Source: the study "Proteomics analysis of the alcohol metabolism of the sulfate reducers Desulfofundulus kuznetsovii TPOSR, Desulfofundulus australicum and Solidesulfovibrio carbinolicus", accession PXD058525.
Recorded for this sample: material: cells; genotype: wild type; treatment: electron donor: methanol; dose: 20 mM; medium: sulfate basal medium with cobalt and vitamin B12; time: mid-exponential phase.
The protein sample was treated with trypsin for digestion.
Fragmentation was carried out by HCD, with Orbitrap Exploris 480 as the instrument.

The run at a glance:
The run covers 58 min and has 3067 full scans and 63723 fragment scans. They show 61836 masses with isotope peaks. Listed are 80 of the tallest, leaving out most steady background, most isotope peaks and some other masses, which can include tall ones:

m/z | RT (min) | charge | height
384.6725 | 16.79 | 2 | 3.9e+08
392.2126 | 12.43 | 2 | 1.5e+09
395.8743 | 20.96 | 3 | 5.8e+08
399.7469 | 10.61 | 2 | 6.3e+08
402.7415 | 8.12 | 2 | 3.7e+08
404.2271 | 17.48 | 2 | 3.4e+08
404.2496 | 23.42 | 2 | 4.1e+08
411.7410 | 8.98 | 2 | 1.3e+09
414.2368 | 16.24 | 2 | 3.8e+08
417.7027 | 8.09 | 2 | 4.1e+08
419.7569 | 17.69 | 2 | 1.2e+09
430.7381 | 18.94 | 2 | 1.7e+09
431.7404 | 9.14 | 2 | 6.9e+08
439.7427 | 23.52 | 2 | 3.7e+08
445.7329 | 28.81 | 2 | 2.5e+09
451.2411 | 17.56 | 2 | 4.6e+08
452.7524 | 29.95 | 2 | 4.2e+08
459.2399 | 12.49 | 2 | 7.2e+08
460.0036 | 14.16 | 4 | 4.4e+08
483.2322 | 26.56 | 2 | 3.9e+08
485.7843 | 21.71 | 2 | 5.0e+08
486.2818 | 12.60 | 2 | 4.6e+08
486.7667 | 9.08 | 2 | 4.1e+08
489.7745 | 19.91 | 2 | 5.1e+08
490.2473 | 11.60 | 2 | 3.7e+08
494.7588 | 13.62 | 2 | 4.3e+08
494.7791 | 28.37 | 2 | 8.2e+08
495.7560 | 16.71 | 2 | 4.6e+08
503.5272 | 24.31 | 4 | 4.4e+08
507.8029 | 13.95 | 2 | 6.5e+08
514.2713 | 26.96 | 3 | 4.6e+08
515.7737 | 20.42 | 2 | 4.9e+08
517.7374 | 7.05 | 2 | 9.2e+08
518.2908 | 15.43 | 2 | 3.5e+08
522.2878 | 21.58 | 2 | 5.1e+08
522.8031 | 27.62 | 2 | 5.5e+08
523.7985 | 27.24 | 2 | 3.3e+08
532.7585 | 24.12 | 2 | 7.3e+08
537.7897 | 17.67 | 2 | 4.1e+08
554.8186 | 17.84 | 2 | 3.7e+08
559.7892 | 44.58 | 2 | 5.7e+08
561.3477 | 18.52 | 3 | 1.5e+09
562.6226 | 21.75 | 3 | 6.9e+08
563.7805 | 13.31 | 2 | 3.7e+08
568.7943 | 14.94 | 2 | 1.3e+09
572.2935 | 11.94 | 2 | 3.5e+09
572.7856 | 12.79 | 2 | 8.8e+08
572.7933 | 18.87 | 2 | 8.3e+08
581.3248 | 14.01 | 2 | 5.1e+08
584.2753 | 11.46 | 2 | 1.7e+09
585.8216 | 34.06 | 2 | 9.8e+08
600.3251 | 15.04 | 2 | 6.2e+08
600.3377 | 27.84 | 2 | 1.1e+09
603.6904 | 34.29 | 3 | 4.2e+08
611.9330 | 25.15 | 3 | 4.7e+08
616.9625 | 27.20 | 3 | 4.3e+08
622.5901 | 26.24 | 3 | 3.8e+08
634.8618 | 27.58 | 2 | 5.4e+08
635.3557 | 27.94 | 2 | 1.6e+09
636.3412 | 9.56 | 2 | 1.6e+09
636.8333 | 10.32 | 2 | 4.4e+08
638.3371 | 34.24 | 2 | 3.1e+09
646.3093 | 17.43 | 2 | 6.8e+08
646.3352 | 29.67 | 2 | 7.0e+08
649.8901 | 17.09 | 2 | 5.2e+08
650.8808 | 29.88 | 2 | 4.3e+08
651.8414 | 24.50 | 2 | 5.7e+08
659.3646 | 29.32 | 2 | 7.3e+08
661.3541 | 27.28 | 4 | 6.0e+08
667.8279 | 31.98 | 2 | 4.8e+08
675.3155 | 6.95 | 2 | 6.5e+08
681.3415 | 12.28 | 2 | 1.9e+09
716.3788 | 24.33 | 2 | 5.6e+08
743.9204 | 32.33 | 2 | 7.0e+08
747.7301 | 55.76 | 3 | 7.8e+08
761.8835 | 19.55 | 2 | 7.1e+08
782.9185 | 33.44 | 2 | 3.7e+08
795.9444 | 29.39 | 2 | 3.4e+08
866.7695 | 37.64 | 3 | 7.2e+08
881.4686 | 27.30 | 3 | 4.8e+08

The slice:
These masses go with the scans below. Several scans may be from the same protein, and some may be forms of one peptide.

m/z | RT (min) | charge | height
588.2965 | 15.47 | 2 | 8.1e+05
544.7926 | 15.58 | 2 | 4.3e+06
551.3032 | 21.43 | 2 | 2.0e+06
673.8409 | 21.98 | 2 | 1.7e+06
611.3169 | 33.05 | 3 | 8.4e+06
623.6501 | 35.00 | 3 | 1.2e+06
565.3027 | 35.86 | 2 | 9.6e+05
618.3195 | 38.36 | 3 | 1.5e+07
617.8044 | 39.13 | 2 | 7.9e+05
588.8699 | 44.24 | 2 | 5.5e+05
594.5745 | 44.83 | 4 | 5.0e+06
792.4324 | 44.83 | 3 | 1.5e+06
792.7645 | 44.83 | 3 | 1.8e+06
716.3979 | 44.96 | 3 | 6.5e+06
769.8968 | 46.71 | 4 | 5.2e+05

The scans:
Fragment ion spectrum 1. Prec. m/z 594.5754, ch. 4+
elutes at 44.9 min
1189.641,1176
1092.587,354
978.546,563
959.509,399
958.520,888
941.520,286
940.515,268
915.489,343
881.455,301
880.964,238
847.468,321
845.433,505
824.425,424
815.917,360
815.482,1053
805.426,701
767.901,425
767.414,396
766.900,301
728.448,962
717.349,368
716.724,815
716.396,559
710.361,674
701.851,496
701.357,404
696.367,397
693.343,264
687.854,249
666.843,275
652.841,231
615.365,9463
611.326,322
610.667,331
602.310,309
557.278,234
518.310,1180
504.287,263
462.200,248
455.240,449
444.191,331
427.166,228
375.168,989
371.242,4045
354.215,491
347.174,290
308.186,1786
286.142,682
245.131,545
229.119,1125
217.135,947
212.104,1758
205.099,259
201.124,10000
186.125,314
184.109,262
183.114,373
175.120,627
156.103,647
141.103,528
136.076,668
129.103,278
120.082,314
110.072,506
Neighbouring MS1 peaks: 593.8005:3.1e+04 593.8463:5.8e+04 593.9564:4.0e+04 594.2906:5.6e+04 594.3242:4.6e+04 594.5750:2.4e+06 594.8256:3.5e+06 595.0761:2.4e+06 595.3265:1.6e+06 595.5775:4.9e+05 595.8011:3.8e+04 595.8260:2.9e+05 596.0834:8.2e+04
Hits: {"DIGFIHFDKIPNYSLPFPVR": "99%"}
From: Uncharacterized protein (C3Y92_11400, A0A4V0YQX2, Solidesulfovibrio carbinolicus)
Annotation:
  110.07 imm(H)
  120.08 imm(F)
  136.08 imm(Y)
  175.12 y1
  184.11 internal-PN-CO
  186.13 y3^2+
  201.12 a2
  205.10 internal-GF
  212.10 internal-PN
  217.14 internal-PF-CO
  229.12 b2
  245.13 internal-PF
  286.14 b3
  308.19 y5^2+
  354.22 y3-NH3
  371.24 y3
  375.17 internal-PNY
  455.24 internal-GFIH
  462.20 internal-PNYS
  504.29 internal-FDKI
  518.31 y4
  610.67 y15^3+
  615.37 y5
  716.40 y18^3+
  716.72 y18^3+ isotope
  728.45 y6
  815.48 y7
  824.43 b14^2+
  880.96 b15^2+
  915.49 y15^2+
  978.55 y8
  1092.59 y9
  1189.64 y10

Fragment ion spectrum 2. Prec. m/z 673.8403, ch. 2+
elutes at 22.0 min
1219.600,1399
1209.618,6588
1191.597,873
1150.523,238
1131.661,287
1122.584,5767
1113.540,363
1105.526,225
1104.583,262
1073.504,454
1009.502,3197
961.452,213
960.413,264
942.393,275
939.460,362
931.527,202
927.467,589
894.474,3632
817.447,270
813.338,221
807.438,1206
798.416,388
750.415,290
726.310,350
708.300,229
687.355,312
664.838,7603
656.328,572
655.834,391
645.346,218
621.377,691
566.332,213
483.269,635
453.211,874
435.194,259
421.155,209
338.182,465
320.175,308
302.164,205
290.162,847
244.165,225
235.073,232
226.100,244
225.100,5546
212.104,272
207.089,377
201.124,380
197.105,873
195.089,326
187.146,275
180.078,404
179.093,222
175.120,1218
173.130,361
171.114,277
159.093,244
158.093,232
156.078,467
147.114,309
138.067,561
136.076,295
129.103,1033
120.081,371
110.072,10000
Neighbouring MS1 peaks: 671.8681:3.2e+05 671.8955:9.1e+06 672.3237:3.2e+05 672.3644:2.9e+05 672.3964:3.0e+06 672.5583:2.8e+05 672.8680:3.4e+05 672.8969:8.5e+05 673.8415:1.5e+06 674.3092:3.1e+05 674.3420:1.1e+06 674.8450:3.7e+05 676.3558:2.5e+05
Hits: {"HSLDSGESFIVR": "99%"}
From: histidine kinase (C3Y92_02640, A0A4P6HII0, Solidesulfovibrio carbinolicus)
Annotation:
  110.07 imm(H)
  120.08 imm(F)
  158.09 y1-NH3
  173.13 internal-SL-CO
  175.12 y1
  197.11 a2
  201.12 internal-SL
  207.09 b2-H2O
  225.10 b2
  226.10 b2 isotope
  320.18 b3-H2O
  338.18 b3
  453.21 b4
  621.38 y5
  664.84 precursor-H2O^2+
  708.30 b7-H2O
  726.31 b7
  750.42 y6
  807.44 y7
  813.34 b8
  894.47 y8
  942.39 b9-H2O
  960.41 b9
  1009.50 y9
  1073.50 b10
  1104.58 y10-H2O
  1122.58 y10
  1191.60 y11-H2O
  1209.62 y11

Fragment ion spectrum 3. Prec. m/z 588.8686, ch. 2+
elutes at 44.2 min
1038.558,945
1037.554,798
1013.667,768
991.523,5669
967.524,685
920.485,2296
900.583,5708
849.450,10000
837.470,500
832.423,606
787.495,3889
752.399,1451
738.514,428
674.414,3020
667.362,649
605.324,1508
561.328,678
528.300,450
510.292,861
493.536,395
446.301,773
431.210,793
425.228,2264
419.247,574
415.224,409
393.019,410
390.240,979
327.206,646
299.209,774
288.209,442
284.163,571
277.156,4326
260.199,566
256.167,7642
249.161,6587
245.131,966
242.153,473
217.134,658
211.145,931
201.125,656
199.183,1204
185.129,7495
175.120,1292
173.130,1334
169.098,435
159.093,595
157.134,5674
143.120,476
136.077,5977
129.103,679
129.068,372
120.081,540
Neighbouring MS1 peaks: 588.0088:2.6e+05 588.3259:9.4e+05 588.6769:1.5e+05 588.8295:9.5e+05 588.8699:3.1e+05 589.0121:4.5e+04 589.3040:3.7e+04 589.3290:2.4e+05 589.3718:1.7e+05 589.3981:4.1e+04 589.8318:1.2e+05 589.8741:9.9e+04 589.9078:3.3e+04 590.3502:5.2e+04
Hits: {"YLLLIDSVLK": "99%"}
From: histidine kinase (C3Y92_02640, A0A4P6HII0, Solidesulfovibrio carbinolicus)
Annotation:
  129.10 y1-H2O
  136.08 imm(Y)
  249.16 a2
  260.20 y2
  277.16 b2
  390.24 b3
  415.22 internal-IDSV
  446.30 y4
  561.33 y5
  674.41 y6
  787.50 y7
  900.58 y8
  1013.67 y9
Looks chimeric with: ALAAPFWMLR, charge 2, m/z 588.33; its peaks: y1 175.12, b2 185.13, b3 256.17, b4 327.21, y3 419.25, y4 605.32, y5 752.40, y6 849.45, y7 920.49, y8 991.52

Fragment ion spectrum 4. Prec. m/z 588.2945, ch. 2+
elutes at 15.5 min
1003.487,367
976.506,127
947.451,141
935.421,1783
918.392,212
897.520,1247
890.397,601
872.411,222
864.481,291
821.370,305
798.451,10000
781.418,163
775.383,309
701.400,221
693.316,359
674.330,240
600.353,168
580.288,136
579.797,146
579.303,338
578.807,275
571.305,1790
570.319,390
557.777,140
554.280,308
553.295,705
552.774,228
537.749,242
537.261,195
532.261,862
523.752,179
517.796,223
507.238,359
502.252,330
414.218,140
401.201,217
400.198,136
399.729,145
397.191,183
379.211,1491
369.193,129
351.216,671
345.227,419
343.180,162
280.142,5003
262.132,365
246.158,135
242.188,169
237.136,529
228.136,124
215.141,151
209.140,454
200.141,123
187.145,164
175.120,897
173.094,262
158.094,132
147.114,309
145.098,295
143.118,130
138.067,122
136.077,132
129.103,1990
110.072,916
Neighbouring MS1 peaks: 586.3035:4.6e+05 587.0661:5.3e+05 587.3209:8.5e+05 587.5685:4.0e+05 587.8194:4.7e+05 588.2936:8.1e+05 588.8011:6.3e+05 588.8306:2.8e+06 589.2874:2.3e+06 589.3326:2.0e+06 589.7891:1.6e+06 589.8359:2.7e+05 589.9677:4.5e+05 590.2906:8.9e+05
Hits: {"ATLDTHQFDK": "90%"}
From: histidine kinase (C3Y92_02640, A0A4P6HII0, Solidesulfovibrio carbinolicus)
Annotation:
  110.07 imm(H)
  129.10 y1-H2O
  145.10 a2
  147.11 y1
  173.09 b2
  401.20 b4
  502.25 b5
  537.26 y4
  552.77 y9^2+
  674.33 y5
  775.38 y6
  872.41 y7-H2O
  890.40 y7
  1003.49 y8
Looks chimeric with: AAHVPLAGDAVR, charge 2, m/z 588.83; its peaks: y1 175.12, b3 280.14, y3 345.23, b4 379.21, y7 701.40, y8 798.45, y9 897.52

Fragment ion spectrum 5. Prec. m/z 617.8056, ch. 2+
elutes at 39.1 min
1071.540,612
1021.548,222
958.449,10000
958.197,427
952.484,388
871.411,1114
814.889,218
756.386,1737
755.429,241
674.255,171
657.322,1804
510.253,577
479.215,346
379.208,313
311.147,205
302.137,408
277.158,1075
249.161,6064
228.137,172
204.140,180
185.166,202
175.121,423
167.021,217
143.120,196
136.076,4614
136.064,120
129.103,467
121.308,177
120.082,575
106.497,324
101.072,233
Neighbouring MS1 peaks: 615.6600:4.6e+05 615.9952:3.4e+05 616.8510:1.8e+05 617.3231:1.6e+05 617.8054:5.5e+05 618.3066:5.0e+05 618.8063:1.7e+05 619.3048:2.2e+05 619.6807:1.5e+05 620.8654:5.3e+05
Hits: {"YISDVFMGFR": "99%"}
From: histidine kinase (C3Y92_02640, A0A4P6HII0, Solidesulfovibrio carbinolicus)
Annotation:
  120.08 imm(F)
  136.08 imm(Y)
  175.12 y1
  249.16 a2
  277.16 b2
  302.14 internal-SDV
  379.21 y3
  479.22 b4
  510.25 y4
  657.32 y5
  756.39 y6
  871.41 y7
  958.45 y8
  1071.54 y9

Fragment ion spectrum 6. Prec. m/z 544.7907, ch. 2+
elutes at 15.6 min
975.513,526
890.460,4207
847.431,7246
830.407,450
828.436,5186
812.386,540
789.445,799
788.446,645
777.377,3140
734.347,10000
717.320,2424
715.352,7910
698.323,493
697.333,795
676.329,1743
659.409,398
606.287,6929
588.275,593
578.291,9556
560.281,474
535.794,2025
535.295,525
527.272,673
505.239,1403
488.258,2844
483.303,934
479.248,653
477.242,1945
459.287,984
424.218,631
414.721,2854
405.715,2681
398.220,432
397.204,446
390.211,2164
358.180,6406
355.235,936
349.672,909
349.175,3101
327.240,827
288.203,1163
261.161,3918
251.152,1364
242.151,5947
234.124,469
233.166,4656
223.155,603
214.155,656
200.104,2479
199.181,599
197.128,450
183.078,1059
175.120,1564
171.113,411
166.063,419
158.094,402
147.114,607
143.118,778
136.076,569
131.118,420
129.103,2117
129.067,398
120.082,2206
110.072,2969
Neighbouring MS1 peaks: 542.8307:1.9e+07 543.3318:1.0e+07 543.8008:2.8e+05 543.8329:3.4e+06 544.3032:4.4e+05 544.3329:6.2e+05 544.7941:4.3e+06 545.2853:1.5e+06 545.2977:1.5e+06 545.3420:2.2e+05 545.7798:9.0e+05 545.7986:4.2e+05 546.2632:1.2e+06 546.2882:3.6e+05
Hits: {"AGILQTDSQR": "99%"}
From: histidine kinase (C3Y92_02640, A0A4P6HII0, Solidesulfovibrio carbinolicus)
Annotation:
  129.07 b2
  158.09 y1-NH3
  175.12 y1
  214.16 a3
  242.15 b3
  327.24 a4
  355.24 b4
  390.21 y3
  424.22 y7^2+
  505.24 y4
  588.28 y5-H2O
  606.29 y5
  717.32 y6-NH3
  734.35 y6
  830.41 y7-NH3
  847.43 y7
Looks chimeric with: LFLHTSNTR, charge 2, m/z 544.80; its peaks: b2 261.16, y4 477.24, y5 578.29, y6 715.35, y7 828.44

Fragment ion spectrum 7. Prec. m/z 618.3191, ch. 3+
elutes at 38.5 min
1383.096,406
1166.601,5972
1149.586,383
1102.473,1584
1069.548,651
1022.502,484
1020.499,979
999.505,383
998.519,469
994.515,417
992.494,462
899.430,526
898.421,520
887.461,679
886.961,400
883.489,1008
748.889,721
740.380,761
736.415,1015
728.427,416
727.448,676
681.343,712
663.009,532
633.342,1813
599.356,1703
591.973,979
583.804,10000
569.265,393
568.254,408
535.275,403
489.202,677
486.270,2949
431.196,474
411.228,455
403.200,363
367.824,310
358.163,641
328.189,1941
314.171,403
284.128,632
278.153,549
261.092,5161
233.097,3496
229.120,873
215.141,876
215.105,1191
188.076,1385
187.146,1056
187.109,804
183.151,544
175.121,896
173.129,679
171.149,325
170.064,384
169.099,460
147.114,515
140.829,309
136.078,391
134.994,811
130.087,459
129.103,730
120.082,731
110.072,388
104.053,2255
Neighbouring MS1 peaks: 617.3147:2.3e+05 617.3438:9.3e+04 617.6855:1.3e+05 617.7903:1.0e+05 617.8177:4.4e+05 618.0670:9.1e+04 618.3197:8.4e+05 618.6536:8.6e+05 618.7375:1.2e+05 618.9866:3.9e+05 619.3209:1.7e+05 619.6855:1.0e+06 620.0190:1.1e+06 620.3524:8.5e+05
Hits: {"MEIDVVPADFHLPVDR": "99%"}
From: Uncharacterized protein (C3Y92_11400, A0A4V0YQX2, Solidesulfovibrio carbinolicus)
Annotation:
  104.05 imm(M)
  110.07 imm(H)
  120.08 imm(F)
  169.10 internal-PA
  175.12 y1
  187.11 internal-DV-CO
  215.11 internal-DV
  229.12 internal-ID
  233.10 a2
  261.09 b2
  284.13 internal-PAD
  314.17 internal-DVV
  328.19 internal-IDV
  358.16 internal-EID
  411.23 internal-DVVP
  431.20 internal-PADF
  486.27 y4
  489.20 b4
  535.28 y9^2+
  568.25 internal-PADFH
  583.80 y10^2+
  599.36 y5
  633.34 y11^2+
  681.34 internal-PADFHL
  736.42 y6
  740.38 y13^2+
  883.49 y7
  998.52 y8
  1069.55 y9
  1149.59 y10-NH3
  1166.60 y10

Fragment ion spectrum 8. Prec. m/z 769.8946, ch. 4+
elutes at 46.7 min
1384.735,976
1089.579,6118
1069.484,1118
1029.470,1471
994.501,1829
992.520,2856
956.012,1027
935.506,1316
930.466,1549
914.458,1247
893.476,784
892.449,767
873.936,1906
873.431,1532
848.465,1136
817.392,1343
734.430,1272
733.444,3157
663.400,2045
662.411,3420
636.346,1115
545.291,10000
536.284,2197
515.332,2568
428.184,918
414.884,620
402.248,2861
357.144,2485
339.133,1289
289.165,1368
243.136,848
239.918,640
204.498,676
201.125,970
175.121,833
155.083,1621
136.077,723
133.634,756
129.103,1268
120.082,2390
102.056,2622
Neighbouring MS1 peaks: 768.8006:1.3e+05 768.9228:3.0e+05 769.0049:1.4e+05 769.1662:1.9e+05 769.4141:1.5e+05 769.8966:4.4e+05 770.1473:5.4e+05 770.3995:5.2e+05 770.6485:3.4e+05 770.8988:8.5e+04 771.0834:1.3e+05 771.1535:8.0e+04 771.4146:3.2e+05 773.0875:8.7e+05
Hits: {"ATLDTHQFDKIISSMGLEPGSDAFLLNR": "90%"}
From: histidine kinase (C3Y92_02640, A0A4P6HII0, Solidesulfovibrio carbinolicus)
Annotation:
  102.06 imm(E)
  120.08 imm(F)
  155.08 b2-H2O
  175.12 y1
  201.13 internal-IS
  243.14 internal-LE
  289.17 y2
  357.14 internal-PGSD
  402.25 y3
  428.18 internal-PGSDA
  515.33 y4
  536.28 y10-H2O^2+
  545.29 y10^2+
  662.41 y5
  733.44 y6
  848.47 y7
  873.43 b16^2+
  873.94 b16^2+ isotope
  892.45 b25^3+
  914.46 b8
  935.51 y8
  992.52 y9
  994.50 b18^2+
  1029.47 b9
  1089.58 y10

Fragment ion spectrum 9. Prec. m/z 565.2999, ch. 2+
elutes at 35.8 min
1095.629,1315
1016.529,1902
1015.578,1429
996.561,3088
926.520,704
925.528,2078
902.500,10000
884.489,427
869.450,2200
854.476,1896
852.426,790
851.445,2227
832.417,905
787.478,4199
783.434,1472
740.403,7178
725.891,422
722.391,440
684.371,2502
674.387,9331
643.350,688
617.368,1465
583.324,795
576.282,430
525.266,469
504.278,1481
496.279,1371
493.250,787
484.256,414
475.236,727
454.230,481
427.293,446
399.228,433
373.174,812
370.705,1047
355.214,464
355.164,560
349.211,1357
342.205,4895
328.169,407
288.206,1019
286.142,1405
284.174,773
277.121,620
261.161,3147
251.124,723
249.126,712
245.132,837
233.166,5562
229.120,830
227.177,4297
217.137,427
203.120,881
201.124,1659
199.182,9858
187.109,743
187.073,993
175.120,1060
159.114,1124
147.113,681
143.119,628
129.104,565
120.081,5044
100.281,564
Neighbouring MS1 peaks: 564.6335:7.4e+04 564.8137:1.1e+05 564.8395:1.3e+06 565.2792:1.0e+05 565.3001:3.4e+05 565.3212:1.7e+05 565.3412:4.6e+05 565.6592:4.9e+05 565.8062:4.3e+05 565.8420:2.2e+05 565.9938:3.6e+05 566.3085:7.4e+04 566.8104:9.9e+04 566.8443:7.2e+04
Hits: {"IFEPFFTTK": "60%", "LFEPFFTTK": "30%"}
Leucine and isoleucine cannot be told apart here.
From: histidine kinase (C3Y92_02640, A0A4P6HII0, Solidesulfovibrio carbinolicus)
Annotation (first sequence):
  120.08 imm(F)
  129.10 y1-H2O
  147.11 y1
  233.17 a2
  261.16 b2
  349.21 y3
  370.71 y6^2+
  493.25 internal-PFFT
  496.28 y4
  643.35 y5
  722.39 y6-H2O
  740.40 y6
  852.43 y7-NH3
  869.45 y7
Looks chimeric with: LLDIGLSELR, charge 2, m/z 564.84; its peaks: y1 175.12, b2 227.18, y2 288.21, b3 342.21, y4 504.28, y5 617.37, y6 674.39, y7 787.48, y8 902.50

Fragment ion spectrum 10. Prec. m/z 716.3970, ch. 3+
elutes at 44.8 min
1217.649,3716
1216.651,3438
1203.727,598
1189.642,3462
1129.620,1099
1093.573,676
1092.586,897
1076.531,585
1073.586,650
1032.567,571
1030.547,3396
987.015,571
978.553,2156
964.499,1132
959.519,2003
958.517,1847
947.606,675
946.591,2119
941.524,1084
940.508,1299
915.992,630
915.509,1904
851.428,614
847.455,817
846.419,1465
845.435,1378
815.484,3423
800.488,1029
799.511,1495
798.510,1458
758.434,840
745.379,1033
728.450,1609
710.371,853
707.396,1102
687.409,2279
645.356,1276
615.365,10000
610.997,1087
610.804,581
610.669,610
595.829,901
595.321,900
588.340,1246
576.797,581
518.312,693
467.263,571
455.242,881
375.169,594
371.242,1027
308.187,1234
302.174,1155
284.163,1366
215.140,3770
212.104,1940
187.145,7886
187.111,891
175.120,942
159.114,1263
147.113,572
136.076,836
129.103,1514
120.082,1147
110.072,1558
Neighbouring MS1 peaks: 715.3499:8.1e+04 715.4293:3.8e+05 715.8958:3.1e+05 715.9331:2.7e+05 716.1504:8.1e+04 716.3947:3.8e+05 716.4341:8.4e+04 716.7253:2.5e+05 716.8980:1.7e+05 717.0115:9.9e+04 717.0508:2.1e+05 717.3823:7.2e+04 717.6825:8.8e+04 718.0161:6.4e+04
Compared with scan 1, the neutral mass is about 228.10 Da lighter. Recurring here: that scan's y5, y5^2+, y6, y7, y8, y9, y10 and y15^3+.
Hits: {"GFIHFDKIPNYSLPFPVR": "90%"}
From: Uncharacterized protein (C3Y92_11400, A0A4V0YQX2, Solidesulfovibrio carbinolicus)
Annotation:
  110.07 imm(H)
  120.08 imm(F)
  136.08 imm(Y)
  175.12 y1
  308.19 y5^2+
  371.24 y3
  375.17 internal-PNY
  455.24 b4
  518.31 y4
  576.80 b10-NH3^2+
  595.32 y10^2+
  610.67 y15^3+
  615.37 y5
  707.40 y12-NH3^2+
  728.45 y6
  815.48 y7
  845.44 b7
  940.51 b8-H2O
  958.52 b8
  959.52 b8 isotope
  978.55 y8
  987.02 b17^2+
  1092.59 y9
  1189.64 y10

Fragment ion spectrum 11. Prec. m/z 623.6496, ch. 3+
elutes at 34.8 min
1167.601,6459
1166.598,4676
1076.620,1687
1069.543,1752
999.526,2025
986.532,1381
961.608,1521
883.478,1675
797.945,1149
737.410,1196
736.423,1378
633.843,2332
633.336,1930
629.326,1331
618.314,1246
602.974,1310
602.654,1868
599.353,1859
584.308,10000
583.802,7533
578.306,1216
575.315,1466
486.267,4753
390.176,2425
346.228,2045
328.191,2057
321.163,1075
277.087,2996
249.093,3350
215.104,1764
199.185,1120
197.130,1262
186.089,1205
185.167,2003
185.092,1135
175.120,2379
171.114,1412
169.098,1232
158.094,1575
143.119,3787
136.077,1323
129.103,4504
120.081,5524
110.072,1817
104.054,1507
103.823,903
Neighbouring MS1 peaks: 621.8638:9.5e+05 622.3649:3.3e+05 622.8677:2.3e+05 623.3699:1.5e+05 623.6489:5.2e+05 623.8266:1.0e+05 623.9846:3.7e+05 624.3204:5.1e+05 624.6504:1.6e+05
Relative to scan 7, the neutral mass is about 15.99 Da heavier. Shared peaks include that scan's y1, y4, y5, y7, y9, y10, y10^2+ and y11^2+. Shifted by that mass: that scan's b2 to 277.09.
Hits: {"M[Oxidation]EIDVVPADFHLPVDR": "99%"}
From: Uncharacterized protein (C3Y92_11400, A0A4V0YQX2, Solidesulfovibrio carbinolicus)
Annotation:
  104.05 imm(M)
  110.07 imm(H)
  120.08 imm(F)
  158.09 y1-NH3
  169.10 internal-PA
  175.12 y1
  197.13 internal-VP
  215.10 internal-DV
  249.09 a2
  277.09 b2
  390.18 b3
  486.27 y4
  583.80 y10^2+
  584.31 y10^2+ isotope
  599.35 y5
  633.34 y11^2+
  883.48 y7
  1069.54 y9
  1166.60 y10
  1167.60 y10 isotope

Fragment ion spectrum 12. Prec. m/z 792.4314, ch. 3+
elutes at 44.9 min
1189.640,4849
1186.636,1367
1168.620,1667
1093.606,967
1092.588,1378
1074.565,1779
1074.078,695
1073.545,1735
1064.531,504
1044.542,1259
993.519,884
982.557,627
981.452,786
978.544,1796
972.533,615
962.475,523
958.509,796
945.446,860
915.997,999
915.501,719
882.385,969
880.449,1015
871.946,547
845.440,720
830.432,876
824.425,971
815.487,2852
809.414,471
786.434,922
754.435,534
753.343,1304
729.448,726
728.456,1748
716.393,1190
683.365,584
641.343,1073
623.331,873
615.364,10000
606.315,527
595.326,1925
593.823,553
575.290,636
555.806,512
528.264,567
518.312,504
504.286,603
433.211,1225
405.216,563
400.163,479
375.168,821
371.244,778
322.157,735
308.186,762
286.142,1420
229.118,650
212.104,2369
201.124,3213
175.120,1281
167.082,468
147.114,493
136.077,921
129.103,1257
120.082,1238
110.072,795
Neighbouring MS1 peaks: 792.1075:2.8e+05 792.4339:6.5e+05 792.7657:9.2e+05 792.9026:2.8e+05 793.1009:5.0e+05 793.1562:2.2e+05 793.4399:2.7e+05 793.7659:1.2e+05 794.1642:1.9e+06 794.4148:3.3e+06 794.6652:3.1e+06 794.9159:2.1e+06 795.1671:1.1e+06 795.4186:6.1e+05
Same neutral mass as scan 1, in a different charge state and at about the same time. Recurring here: scan 1's y5^2+, y6, y7, y8, y9, y10, y15^2+ and y18^3+.
Hits: {"DIGFIHFDKIPNYSLPFPVR": "99%"}
From: Uncharacterized protein (C3Y92_11400, A0A4V0YQX2, Solidesulfovibrio carbinolicus)
Annotation:
  110.07 imm(H)
  120.08 imm(F)
  136.08 imm(Y)
  175.12 y1
  201.12 a2
  212.10 internal-PN
  229.12 b2
  286.14 b3
  308.19 y5^2+
  371.24 y3
  375.17 internal-PNY
  400.16 internal-HFD
  405.22 a4
  433.21 b4
  504.29 internal-FDKI
  518.31 y4
  528.26 b9-H2O^2+
  575.29 internal-PNYSL
  593.82 b10^2+
  595.33 y10^2+
  615.36 y5
  683.37 b6
  716.39 y18^3+
  728.46 y6
  786.43 precursor-H2O^3+
  815.49 y7
  824.43 b14^2+
  830.43 b7
  871.95 b15-H2O^2+
  915.50 y15^2+
  916.00 y15^2+ isotope
  945.45 b8
  978.54 y8
  1073.55 b9
  1074.08 y18^2+
  1074.57 y9-H2O
  1092.59 y9
  1168.62 b10-H2O
  1186.64 b10
  1189.64 y10

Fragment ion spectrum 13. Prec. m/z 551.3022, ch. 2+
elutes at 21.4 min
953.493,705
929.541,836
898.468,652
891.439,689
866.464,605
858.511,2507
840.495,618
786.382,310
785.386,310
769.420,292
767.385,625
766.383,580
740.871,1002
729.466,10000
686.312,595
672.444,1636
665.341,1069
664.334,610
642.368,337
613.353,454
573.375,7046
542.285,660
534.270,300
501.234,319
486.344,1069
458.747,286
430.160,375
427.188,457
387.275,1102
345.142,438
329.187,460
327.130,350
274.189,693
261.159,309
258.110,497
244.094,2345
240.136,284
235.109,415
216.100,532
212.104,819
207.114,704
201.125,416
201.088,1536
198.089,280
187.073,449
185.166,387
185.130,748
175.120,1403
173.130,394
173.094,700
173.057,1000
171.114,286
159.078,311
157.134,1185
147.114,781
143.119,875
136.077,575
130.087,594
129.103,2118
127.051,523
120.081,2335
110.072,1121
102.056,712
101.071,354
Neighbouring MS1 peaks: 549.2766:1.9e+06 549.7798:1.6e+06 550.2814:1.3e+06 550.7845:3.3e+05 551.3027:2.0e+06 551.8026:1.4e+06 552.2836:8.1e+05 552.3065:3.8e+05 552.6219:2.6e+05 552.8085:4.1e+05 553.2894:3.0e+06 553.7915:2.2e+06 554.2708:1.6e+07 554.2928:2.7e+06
Hits: {"GDAEGVSVIVR": "99%"}
From: histidine kinase (C3Y92_02640, A0A4P6HII0, Solidesulfovibrio carbinolicus)
Annotation:
  102.06 imm(E)
  159.08 internal-DA-CO
  173.06 b2
  173.09 internal-AE-CO
  175.12 y1
  187.07 internal-DA
  201.09 internal-AE
  216.10 a3
  244.09 b3
  258.11 internal-AEG
  274.19 y2
  387.28 y3
  430.16 b5
  486.34 y4
  573.38 y5
  672.44 y6
  729.47 y7
  840.50 y8-H2O
  858.51 y8
  929.54 y9

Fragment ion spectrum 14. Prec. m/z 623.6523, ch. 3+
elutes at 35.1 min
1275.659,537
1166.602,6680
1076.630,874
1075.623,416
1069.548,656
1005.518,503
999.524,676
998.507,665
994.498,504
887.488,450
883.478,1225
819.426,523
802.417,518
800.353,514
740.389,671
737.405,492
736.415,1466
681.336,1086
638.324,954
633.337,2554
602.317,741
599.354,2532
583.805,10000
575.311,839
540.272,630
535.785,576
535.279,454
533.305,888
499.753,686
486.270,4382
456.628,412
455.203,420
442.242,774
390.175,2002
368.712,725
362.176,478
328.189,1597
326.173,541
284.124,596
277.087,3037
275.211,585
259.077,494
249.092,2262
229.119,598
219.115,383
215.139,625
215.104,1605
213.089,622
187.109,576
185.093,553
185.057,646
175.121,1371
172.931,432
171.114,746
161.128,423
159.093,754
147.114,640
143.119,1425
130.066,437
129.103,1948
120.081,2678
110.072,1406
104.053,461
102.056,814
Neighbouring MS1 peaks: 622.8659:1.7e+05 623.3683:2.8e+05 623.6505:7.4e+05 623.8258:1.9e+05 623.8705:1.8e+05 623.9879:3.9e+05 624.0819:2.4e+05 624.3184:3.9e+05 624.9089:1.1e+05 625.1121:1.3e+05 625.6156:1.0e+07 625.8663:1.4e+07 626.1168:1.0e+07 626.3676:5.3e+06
The same precursor as scan 11 and at about the same time. Shared peaks include that scan's y1, y4, y5, y7, y9, y10, y10^2+ and y11^2+.
Hits: {"M[Oxidation]EIDVVPADFHLPVDR": "99%"}
From: Uncharacterized protein (C3Y92_11400, A0A4V0YQX2, Solidesulfovibrio carbinolicus)
Annotation:
  102.06 imm(E)
  104.05 imm(M)
  110.07 imm(H)
  120.08 imm(F)
  175.12 y1
  187.11 internal-DV-CO
  213.09 b2-CH4SO
  215.10 internal-DV
  229.12 internal-ID
  249.09 a2
  259.08 b2-H2O
  277.09 b2
  284.12 internal-PAD
  326.17 b3-CH4SO
  328.19 internal-IDV
  362.18 a3
  368.71 y6^2+
  390.18 b3
  442.24 y7^2+
  486.27 y4
  499.75 y8^2+
  535.28 y9^2+
  535.79 y9^2+ isotope
  540.27 b5-CH4SO
  583.81 y10^2+
  599.35 y5
  602.32 precursor-CH4SO^3+
  633.34 y11^2+
  681.34 internal-PADFHL
  736.42 y6
  740.39 y13^2+
  883.48 y7
  998.51 y8
  1069.55 y9
  1166.60 y10

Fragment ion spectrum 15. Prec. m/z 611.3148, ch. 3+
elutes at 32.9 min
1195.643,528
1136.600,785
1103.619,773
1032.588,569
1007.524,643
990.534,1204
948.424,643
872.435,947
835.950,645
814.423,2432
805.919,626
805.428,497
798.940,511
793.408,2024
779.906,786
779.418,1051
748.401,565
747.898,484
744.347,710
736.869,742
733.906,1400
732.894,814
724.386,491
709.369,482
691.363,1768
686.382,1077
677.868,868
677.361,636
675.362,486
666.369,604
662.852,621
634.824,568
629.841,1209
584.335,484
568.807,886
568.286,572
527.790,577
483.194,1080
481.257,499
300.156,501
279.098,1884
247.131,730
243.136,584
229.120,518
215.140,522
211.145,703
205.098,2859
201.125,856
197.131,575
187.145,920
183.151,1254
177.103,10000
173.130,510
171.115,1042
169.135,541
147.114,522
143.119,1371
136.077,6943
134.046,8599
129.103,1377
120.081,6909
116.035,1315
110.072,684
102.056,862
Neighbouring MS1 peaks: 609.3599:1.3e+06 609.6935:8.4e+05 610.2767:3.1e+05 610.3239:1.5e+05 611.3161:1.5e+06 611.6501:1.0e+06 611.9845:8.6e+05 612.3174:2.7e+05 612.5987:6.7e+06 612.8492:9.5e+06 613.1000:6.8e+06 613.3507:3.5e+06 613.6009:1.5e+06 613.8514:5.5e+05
Hits: {"GFYDLSQHKPIIEGLD": "90%"}
From: Uncharacterized protein (C3Y92_11400, A0A4V0YQX2, Solidesulfovibrio carbinolicus)
Annotation:
  102.06 imm(E)
  110.07 imm(H)
  116.04 y1-H2O
  120.08 imm(F)
  134.05 y1
  136.08 imm(Y)
  143.12 internal-GL-CO
  171.12 internal-GL
  173.13 internal-LS-CO
  177.10 a2
  183.15 internal-PI-CO
  201.13 internal-LS
  205.10 b2
  211.15 internal-PI
  215.14 internal-IE-CO
  229.12 y2-H2O
  243.14 internal-IE
  247.13 y2
  279.10 internal-YD
  300.16 internal-IEG
  481.26 internal-SQHK
  483.19 b4
  634.82 b11-H2O^2+
  666.37 y12-H2O^2+
  691.36 b12-H2O^2+
  724.39 y13-NH3^2+
  732.89 y13^2+
  793.41 b14^2+
  805.43 y14-H2O^2+
  805.92 y14-NH3^2+
  814.42 y14^2+
  948.42 b8

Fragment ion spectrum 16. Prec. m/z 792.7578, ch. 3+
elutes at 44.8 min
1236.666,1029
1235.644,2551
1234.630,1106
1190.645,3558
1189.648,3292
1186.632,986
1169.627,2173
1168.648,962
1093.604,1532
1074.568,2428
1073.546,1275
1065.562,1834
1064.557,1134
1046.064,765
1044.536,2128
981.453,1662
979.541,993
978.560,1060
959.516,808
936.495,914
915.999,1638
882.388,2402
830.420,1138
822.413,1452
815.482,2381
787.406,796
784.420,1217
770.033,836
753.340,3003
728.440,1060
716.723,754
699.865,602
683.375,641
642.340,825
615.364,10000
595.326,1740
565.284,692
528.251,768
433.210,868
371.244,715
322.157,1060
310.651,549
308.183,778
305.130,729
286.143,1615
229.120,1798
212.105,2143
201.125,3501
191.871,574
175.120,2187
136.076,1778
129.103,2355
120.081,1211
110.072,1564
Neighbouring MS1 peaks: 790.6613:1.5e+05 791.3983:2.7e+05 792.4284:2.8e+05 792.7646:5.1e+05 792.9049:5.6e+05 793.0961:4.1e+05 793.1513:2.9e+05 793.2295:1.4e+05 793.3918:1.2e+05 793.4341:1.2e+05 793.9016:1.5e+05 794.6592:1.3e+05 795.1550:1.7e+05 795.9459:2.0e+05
Against scan 1, the neutral mass is about 0.98 Da heavier. Shared peaks include scan 1's b3, y1, y3, y5, y5^2+, y6, y7 and y8. Shifted by that mass, divided by the ion's charge: scan 1's y10 to 1190.65, y15^2+ to 916.00.
Hits: {"DIGFIHFDKIPN[Deamidated]YSLPFPVR": "95%"}
From: Uncharacterized protein (C3Y92_11400, A0A4V0YQX2, Solidesulfovibrio carbinolicus)
Annotation:
  110.07 imm(H)
  120.08 imm(F)
  136.08 imm(Y)
  175.12 y1
  201.13 a2
  229.12 b2
  286.14 b3
  308.18 y5^2+
  371.24 y3
  433.21 b4
  615.36 y5
  642.34 b11^2+
  699.87 b12^2+
  728.44 y6
  815.48 y7
  830.42 b7
  916.00 y15^2+
  978.56 y8
  1046.06 y17^2+
  1065.56 y18-H2O^2+
  1073.55 b9
  1074.57 y18^2+
  1169.63 b10-NH3
  1186.63 b10
  1190.65 y10

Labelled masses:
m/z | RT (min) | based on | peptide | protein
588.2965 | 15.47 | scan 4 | ATLDTHQFDK | histidine kinase (A0A4P6HII0)
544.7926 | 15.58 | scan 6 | AGILQTDSQR | histidine kinase (A0A4P6HII0)
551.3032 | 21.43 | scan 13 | GDAEGVSVIVR | histidine kinase (A0A4P6HII0)
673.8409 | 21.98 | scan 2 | HSLDSGESFIVR | histidine kinase (A0A4P6HII0)
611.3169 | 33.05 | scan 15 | GFYDLSQHKPIIEGLD | Uncharacterized protein (A0A4V0YQX2)
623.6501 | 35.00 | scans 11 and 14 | M[Oxidation]EIDVVPADFHLPVDR | Uncharacterized protein (A0A4V0YQX2)
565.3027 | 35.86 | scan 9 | IFEPFFTTK (I or L uncertain) | histidine kinase (A0A4P6HII0)
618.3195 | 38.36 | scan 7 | MEIDVVPADFHLPVDR | Uncharacterized protein (A0A4V0YQX2)
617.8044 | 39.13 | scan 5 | YISDVFMGFR | histidine kinase (A0A4P6HII0)
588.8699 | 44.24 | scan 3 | YLLLIDSVLK | histidine kinase (A0A4P6HII0)
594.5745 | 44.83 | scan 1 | DIGFIHFDKIPNYSLPFPVR | Uncharacterized protein (A0A4V0YQX2)
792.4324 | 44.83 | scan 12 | DIGFIHFDKIPNYSLPFPVR | Uncharacterized protein (A0A4V0YQX2)
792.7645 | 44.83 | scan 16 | DIGFIHFDKIPN[Deamidated]YSLPFPVR | Uncharacterized protein (A0A4V0YQX2)
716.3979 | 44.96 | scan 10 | GFIHFDKIPNYSLPFPVR | Uncharacterized protein (A0A4V0YQX2)
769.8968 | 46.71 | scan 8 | ATLDTHQFDKIISSMGLEPGSDAFLLNR | histidine kinase (A0A4P6HII0)

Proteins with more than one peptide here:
- Scans 1, 7, 10, 11, 12, 14, 15 and 16: 4 peptides of Uncharacterized protein (C3Y92_11400, A0A4V0YQX2, Solidesulfovibrio carbinolicus). These scans cover residues 1-16 and 126-161 of its 161 residues.
- Scans 2, 3, 4, 5, 6, 8, 9 and 13: 8 peptides of histidine kinase (C3Y92_02640, A0A4P6HII0, Solidesulfovibrio carbinolicus). These scans cover residues 162-171, 182-231, 387-396, 491-501 and 515-523 of its 570 residues.